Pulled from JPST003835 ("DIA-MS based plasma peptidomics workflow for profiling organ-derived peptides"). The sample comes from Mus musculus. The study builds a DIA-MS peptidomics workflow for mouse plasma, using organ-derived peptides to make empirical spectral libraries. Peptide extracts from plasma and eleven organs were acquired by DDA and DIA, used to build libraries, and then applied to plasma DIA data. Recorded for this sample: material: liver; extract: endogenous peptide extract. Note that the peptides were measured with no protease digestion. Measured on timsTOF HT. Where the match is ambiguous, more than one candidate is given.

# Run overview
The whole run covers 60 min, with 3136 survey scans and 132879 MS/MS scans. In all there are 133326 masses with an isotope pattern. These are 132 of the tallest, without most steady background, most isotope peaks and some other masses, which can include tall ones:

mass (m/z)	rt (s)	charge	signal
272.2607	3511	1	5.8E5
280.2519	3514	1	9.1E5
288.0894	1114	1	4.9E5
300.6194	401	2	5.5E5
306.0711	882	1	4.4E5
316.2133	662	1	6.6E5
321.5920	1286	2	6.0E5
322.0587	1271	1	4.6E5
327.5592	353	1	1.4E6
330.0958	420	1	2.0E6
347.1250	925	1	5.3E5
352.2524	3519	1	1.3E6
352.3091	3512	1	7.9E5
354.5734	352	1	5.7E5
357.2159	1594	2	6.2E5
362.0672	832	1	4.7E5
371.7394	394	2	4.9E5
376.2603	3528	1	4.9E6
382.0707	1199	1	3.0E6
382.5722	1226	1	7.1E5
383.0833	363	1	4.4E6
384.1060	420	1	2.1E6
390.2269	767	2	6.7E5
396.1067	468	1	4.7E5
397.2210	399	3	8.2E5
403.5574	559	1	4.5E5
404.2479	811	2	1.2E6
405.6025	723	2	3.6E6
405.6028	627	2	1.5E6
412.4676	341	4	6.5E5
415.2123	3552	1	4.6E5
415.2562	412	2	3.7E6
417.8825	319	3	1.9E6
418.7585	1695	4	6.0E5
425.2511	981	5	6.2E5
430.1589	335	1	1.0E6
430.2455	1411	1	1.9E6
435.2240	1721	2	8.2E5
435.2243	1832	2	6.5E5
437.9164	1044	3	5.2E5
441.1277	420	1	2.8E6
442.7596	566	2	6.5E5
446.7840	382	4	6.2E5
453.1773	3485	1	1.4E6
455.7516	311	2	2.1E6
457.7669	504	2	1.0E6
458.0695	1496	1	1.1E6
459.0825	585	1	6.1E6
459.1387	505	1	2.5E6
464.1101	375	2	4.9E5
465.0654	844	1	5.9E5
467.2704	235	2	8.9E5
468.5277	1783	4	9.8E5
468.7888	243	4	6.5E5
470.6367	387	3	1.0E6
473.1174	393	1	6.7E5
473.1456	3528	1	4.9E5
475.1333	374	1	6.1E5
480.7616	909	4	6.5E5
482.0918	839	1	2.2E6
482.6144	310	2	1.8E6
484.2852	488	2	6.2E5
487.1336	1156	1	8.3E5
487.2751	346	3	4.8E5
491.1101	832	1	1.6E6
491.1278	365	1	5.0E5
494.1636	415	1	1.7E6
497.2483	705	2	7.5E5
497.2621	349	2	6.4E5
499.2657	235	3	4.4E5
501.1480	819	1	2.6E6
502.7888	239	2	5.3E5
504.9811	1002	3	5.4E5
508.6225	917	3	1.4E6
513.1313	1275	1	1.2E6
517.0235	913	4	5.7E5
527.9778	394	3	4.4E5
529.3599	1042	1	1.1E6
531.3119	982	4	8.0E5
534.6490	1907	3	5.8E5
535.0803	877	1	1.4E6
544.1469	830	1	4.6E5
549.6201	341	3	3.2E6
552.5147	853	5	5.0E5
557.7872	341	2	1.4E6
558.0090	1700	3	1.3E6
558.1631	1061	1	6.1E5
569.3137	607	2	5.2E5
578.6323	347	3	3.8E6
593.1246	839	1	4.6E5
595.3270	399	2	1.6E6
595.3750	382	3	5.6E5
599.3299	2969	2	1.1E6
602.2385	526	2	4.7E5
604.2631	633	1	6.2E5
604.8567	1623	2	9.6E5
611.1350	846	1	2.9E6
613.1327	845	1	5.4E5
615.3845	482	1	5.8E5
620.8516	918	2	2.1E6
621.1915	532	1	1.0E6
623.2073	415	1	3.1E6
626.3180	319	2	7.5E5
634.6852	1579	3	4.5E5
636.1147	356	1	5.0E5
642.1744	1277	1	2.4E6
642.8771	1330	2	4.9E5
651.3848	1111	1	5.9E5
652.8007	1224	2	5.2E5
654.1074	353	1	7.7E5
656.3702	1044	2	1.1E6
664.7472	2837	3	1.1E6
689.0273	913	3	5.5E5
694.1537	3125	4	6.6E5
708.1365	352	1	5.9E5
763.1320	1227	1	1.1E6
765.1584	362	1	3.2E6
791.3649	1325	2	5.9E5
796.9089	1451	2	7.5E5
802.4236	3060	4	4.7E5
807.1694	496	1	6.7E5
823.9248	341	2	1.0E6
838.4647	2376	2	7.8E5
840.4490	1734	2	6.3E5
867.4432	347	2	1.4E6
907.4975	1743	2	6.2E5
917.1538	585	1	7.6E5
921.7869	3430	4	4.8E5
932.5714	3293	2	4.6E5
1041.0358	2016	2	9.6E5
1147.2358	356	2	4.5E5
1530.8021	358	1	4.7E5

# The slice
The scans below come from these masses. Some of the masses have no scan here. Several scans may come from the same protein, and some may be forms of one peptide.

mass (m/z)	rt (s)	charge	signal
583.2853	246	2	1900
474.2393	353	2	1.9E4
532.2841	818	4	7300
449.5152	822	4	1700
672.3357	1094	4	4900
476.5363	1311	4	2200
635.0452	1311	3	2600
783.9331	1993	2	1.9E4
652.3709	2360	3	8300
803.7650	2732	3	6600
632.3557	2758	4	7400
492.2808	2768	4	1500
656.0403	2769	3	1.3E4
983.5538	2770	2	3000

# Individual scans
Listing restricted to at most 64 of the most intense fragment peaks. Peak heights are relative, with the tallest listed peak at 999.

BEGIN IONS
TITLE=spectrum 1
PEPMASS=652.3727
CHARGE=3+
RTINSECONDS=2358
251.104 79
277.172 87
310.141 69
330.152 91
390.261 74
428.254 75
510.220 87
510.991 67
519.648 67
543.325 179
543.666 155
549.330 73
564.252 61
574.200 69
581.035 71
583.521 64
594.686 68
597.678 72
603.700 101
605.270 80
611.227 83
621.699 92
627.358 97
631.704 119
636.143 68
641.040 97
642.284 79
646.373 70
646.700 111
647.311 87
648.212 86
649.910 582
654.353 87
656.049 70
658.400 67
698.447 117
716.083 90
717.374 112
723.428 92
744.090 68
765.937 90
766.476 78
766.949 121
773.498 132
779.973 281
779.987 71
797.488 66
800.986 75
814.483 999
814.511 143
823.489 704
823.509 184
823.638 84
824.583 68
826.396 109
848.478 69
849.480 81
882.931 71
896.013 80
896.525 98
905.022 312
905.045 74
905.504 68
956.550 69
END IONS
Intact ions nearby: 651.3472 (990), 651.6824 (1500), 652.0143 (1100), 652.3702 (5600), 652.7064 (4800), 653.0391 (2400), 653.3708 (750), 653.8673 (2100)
Likeliest peptide: IFKITGLGVKGIAPYSYAG - 0.90
Peaks accounted for:
310.141 y3
773.498 b7
649.910 b13^2+
698.447 b14^2+
779.973 b15^2+
823.489 b16^2+
905.022 b17^2+
814.483 b16-H2O^2+
896.013 b17-H2O^2+
646.373 prec-H2O^3+
646.700 prec-NH3^3+
251.104 int. YS

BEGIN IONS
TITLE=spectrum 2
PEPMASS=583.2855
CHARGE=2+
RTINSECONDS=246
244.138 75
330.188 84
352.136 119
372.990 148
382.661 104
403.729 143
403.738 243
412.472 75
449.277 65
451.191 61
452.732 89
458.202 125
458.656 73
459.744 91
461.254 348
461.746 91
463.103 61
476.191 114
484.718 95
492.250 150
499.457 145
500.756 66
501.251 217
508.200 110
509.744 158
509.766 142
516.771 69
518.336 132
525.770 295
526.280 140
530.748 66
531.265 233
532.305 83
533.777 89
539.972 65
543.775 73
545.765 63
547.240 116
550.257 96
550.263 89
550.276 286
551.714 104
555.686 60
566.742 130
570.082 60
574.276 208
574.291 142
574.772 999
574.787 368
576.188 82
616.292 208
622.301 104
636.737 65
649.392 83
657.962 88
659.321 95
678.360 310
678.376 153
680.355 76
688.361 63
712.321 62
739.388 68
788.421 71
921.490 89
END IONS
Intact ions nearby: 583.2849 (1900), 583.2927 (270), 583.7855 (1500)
Likeliest peptide: DEDKKNNRF - 0.99
Peaks accounted for:
550.276 y4
678.360 y5
403.738 y6^2+
921.490 y7
461.254 y7^2+
525.770 y8^2+
616.292 b5
452.732 y7-NH3^2+
516.771 y8-H2O^2+
712.321 b6-H2O
574.276 prec-H2O^2+
574.772 prec-NH3^2+

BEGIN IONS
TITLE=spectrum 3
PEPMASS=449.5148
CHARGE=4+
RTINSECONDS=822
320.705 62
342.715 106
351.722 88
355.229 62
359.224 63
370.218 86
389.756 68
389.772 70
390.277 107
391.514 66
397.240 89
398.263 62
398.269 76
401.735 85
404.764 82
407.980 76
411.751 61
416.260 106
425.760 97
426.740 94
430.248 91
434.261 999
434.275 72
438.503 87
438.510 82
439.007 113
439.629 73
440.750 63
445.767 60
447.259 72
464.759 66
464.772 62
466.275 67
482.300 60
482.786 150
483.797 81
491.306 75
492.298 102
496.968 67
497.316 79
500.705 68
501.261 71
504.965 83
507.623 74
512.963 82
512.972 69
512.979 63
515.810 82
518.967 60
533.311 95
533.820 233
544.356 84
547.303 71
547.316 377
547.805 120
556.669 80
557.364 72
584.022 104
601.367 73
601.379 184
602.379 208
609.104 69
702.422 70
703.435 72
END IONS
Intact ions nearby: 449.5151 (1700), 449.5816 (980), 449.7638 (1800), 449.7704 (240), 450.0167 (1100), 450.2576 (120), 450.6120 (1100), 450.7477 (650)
Likeliest peptide: GGRVIRLDPETGKRLQ - 0.90
Peaks accounted for:
416.260 y3
544.356 y4
601.379 y5
702.422 y6
464.759 y8^2+
370.218 b4
434.261 b8^2+
482.786 b9^2+
547.303 b10^2+
342.715 y6-H2O^2+
466.275 b5-NH3

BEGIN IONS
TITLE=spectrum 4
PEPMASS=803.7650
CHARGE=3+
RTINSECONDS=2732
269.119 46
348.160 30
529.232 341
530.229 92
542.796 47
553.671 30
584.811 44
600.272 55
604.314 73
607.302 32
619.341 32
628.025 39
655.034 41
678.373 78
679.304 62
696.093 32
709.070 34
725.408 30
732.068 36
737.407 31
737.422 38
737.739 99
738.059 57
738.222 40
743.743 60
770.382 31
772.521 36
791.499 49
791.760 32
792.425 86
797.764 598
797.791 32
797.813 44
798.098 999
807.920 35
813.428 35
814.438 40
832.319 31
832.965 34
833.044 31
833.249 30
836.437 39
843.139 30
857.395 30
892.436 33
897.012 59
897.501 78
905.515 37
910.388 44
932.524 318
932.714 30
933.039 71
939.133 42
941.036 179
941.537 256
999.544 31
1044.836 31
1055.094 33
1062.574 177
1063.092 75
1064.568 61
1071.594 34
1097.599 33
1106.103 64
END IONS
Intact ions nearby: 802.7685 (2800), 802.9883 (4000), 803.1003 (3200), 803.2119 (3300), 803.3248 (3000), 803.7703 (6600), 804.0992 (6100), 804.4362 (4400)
Likeliest peptide: QPDAGNIFKITGLGVKGIAPYSY - 0.90
Peaks accounted for:
269.119 y2
529.232 y4
600.272 y5
770.382 y7
999.544 y19^2+
542.796 b10^2+
678.373 b13^2+
905.515 b18^2+
941.036 b19^2+
604.314 y12-NH3^2+
679.304 b7-NH3
584.811 b11-NH3^2+
897.012 b18-NH3^2+
932.524 b19-NH3^2+
1062.574 b21-NH3^2+
1106.103 b22-NH3^2+
797.764 prec-H2O^3+
798.098 prec-NH3^3+
348.160 int. PYS
941.537 b19^2+ 13C

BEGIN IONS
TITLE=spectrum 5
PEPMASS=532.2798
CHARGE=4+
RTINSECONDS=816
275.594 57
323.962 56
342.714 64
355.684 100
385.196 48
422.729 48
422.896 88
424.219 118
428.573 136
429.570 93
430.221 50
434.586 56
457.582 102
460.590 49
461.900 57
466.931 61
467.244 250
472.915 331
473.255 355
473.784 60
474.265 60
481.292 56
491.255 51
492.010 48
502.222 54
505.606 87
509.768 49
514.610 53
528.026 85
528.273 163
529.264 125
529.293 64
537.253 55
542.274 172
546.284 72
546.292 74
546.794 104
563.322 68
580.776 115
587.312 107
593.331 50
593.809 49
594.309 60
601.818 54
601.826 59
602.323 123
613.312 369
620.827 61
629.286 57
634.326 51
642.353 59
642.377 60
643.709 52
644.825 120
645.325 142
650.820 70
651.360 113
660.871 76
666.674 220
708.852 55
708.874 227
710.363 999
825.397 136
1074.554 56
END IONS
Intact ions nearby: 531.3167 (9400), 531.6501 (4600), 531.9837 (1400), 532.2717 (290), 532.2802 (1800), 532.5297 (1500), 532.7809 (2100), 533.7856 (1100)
Likeliest peptide: KKNNRFNDGKVDPAGRYF - 0.90
Peaks accounted for:
542.274 y4
613.312 y5
710.363 y6
355.684 y6^2+
825.397 y7
666.674 y17^3+
1074.554 b9
601.826 b10^2+
651.360 b11^2+
708.874 b12^2+
472.915 b12^3+
467.244 y3-H2O
546.284 y10-H2O^2+
529.264 b9-NH3^2+
642.353 b11-H2O^2+
528.026 prec-NH3^4+
385.196 int. NNR
528.273 prec-NH3^4+ 13C

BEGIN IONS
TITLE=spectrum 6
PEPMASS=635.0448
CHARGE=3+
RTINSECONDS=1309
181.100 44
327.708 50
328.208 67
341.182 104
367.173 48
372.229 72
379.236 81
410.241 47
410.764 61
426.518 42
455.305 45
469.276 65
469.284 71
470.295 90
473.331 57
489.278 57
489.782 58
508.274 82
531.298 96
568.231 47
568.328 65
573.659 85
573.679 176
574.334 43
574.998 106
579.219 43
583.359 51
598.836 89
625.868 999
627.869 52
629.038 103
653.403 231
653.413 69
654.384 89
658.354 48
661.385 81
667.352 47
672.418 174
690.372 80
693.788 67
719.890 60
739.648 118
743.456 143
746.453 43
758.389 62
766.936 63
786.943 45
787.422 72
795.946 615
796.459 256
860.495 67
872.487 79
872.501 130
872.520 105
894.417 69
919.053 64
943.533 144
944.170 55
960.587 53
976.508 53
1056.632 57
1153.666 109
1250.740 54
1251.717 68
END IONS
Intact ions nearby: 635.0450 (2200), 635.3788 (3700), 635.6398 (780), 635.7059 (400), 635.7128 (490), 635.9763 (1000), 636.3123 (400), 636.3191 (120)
Likeliest peptide: AIKPTAAPPLAEAGAAKGLR - 0.90
Peaks accounted for:
672.418 y7
743.456 y8
372.229 y8^2+
872.501 y9
943.533 y10
1056.632 y11
1153.666 y12
1250.740 y13
625.868 y13^2+
661.385 y14^2+
795.946 y17^2+
653.403 b7
960.587 b10
568.328 y12-H2O^2+
786.943 y17-H2O^2+
629.038 prec-H2O^3+
341.182 int. PTAA
379.236 int. APPL

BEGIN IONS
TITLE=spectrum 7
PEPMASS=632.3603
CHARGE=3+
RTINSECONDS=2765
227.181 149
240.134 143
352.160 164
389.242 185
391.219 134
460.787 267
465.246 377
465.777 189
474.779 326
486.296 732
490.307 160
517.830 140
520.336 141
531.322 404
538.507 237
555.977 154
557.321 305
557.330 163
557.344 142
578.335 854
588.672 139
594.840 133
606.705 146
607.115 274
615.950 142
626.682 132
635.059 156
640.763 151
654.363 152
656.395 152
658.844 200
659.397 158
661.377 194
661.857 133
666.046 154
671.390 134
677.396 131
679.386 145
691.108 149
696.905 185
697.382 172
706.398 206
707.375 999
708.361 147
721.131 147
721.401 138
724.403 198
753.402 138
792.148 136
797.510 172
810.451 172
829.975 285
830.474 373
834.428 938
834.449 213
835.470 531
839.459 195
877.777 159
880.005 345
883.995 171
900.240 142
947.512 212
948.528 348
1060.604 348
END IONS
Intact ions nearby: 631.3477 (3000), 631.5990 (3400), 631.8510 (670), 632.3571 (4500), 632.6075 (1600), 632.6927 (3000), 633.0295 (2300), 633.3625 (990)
Likeliest peptide: HVDLIEKLLNYAPLEK - 0.99
Peaks accounted for:
389.242 y3
486.296 y4
557.330 y5
834.428 y7
947.512 y8
1060.604 y9
829.975 y14^2+
352.160 b3
465.246 b4
578.335 b5
707.375 b6
835.470 b7
474.779 b8^2+
531.322 b9^2+
810.451 b14^2+
465.777 b8-H2O^2+
626.682 prec-NH3^3+
830.474 y14^2+ 13C

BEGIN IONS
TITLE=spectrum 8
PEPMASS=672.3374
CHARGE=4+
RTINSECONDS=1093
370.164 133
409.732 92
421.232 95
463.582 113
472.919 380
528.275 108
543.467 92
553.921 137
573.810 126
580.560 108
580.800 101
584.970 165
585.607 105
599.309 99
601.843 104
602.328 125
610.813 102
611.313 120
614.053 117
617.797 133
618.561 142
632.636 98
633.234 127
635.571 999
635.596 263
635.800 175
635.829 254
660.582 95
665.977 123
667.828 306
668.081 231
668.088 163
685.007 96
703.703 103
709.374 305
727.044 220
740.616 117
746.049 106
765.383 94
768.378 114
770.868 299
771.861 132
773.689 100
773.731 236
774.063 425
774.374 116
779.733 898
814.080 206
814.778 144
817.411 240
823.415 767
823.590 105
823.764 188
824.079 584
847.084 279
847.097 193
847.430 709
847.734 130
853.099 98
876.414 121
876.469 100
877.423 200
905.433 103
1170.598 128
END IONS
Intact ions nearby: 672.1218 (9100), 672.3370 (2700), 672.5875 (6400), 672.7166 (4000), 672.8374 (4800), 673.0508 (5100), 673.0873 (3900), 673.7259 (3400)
Likeliest peptide: KKNNRFNDGKVDPAGRYFAGTMAE - 0.85
Peaks accounted for:
635.800 y12^2+
472.919 b12^3+
727.044 b19^3+
746.049 b20^3+
779.733 b21^3+
823.415 b22^3+
847.097 b23^3+
667.828 prec-H2O^4+
668.081 prec-NH3^4+

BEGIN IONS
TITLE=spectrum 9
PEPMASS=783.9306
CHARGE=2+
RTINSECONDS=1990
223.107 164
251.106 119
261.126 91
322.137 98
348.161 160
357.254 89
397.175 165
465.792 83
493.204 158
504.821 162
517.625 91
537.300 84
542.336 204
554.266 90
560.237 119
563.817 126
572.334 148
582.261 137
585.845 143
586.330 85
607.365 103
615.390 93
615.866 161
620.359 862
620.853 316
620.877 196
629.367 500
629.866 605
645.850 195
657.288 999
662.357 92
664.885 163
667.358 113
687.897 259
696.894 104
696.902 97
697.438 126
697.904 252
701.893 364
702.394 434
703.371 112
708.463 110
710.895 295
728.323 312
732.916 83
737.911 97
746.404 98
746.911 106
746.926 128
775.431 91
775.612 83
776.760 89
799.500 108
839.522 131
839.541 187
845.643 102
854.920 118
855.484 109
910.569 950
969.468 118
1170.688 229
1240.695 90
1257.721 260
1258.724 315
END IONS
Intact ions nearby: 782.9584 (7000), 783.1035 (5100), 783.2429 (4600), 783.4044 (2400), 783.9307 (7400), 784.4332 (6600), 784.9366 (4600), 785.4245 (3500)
Against scan 1, this peptide measures about 388.25 Da lighter. Shifted by that mass, divided by the ion's charge: that scan's b15^2+ to 585.845 (b12^2+ here), b16^2+ to 629.367 (b13^2+ here), b17^2+ to 710.895 (b14^2+ here).
Likeliest peptide: ITGLGVKGIAPYSYAG - 0.90
Peaks accounted for:
397.175 y4
560.237 y5
657.288 y6
728.323 y7
839.541 b9
910.569 b10
1170.688 b12
585.845 b12^2+
1257.721 b13
629.367 b13^2+
710.895 b14^2+
746.404 b15^2+
1240.695 b13-NH3
620.359 b13-H2O^2+
620.853 b13-NH3^2+
701.893 b14-H2O^2+
702.394 b14-NH3^2+
737.911 b15-NH3^2+
775.431 prec-NH3^2+
261.126 int. PY
322.137 int. SYA
629.866 b13^2+ 13C
746.911 b15^2+ 13C
1258.724 b13 13C

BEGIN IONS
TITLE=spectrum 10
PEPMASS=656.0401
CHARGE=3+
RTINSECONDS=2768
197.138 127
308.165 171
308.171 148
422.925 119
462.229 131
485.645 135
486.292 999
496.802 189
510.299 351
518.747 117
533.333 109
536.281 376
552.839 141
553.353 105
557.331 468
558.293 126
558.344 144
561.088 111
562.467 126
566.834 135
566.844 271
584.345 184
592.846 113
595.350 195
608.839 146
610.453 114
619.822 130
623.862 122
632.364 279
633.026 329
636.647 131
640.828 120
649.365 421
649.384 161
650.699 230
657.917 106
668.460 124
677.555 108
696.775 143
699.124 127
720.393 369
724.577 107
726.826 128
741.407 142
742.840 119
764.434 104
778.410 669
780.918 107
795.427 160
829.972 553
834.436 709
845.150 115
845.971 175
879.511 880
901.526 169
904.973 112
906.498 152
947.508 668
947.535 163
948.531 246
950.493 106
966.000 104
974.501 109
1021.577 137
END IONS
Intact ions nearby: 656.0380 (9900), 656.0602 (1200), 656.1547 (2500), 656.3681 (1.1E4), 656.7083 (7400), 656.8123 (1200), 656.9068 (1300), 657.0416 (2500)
Compared with scan 7, this peptide measures about 71.04 Da heavier. Shared peaks include that scan's y4, y5, y7, y8 and y14^2+. Moved by the same mass, divided by the ion's charge: scan 7's b4 to 536.281 (b5 here), b5 to 649.365 (b6 here), b6 to 778.410 (b7 here), b7 to 906.498 (b8 here), b8^2+ to 510.299 (b9^2+ here).
Likeliest peptide: AHVDLIEKLLNYAPLEK - 0.99
Peaks accounted for:
486.292 y4
557.331 y5
720.393 y6
834.436 y7
947.508 y8
829.972 y14^2+
879.511 y15^2+
632.364 y16^3+
308.171 b3
536.281 b5
649.365 b6
778.410 b7
906.498 b8
510.299 b9^2+
566.844 b10^2+
623.862 b11^2+
845.971 b15^2+
780.918 b14-NH3^2+

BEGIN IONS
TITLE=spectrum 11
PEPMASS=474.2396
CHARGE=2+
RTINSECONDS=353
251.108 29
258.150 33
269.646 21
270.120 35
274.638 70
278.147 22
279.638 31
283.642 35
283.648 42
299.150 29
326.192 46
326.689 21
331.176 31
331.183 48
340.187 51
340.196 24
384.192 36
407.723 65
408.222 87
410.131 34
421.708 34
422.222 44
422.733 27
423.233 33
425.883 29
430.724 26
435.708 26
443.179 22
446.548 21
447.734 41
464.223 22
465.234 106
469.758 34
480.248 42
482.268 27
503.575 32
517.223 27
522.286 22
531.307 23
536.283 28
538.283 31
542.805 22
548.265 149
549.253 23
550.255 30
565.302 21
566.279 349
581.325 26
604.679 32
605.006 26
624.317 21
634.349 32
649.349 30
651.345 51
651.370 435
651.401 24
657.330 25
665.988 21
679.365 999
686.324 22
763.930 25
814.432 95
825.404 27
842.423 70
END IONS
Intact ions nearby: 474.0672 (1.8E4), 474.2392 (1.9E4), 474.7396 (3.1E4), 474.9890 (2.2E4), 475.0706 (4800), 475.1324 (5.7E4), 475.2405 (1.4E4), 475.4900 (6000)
Likeliest peptide: RHQGSLYS - 0.75
Peaks accounted for:
422.222 b3
566.279 b5
283.642 b5^2+
679.365 b6
340.187 b6^2+
842.423 b7
548.265 b5-H2O
549.253 b5-NH3
274.638 b5-H2O^2+
331.183 b6-H2O^2+
825.404 b7-NH3
538.283 a5
651.370 a6
814.432 a7
465.234 prec-H2O^2+

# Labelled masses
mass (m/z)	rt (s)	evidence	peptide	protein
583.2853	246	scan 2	DEDKKNNRF	Rgn
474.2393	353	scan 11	RHQGSLYS (uncertain)	Rgn, if the peptide is right
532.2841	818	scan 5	KKNNRFNDGKVDPAGRYF	Rgn
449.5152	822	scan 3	GGRVIRLDPETGKRLQ	Rgn
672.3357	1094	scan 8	KKNNRFNDGKVDPAGRYFAGTMAE	Rgn
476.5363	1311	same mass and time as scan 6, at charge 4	AIKPTAAPPLAEAGAAKGLR	Dlst
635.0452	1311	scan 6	AIKPTAAPPLAEAGAAKGLR	Dlst
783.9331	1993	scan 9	ITGLGVKGIAPYSYAG	Rgn
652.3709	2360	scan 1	IFKITGLGVKGIAPYSYAG	Rgn
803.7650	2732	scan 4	QPDAGNIFKITGLGVKGIAPYSY	Rgn
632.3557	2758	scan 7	HVDLIEKLLNYAPLEK	Polr2l
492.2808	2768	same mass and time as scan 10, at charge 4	AHVDLIEKLLNYAPLEK	Polr2l
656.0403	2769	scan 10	AHVDLIEKLLNYAPLEK	Polr2l
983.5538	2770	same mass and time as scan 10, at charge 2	AHVDLIEKLLNYAPLEK	Polr2l

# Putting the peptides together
- Scans 1, 2, 3, 4, 5, 8 and 9: 7 peptides of Regucalcin (Rgn, Q64374). These scans cover residues 94-120, 221-236 and 275-299 of its 299 residues. Scan 11 may belong here too.
- Scans 7 and 10: 2 peptides of DNA-directed RNA polymerases I, II, and III subunit RPABC5 (Polr2l, P62876). These scans cover residues 51-67 of its 67 residues.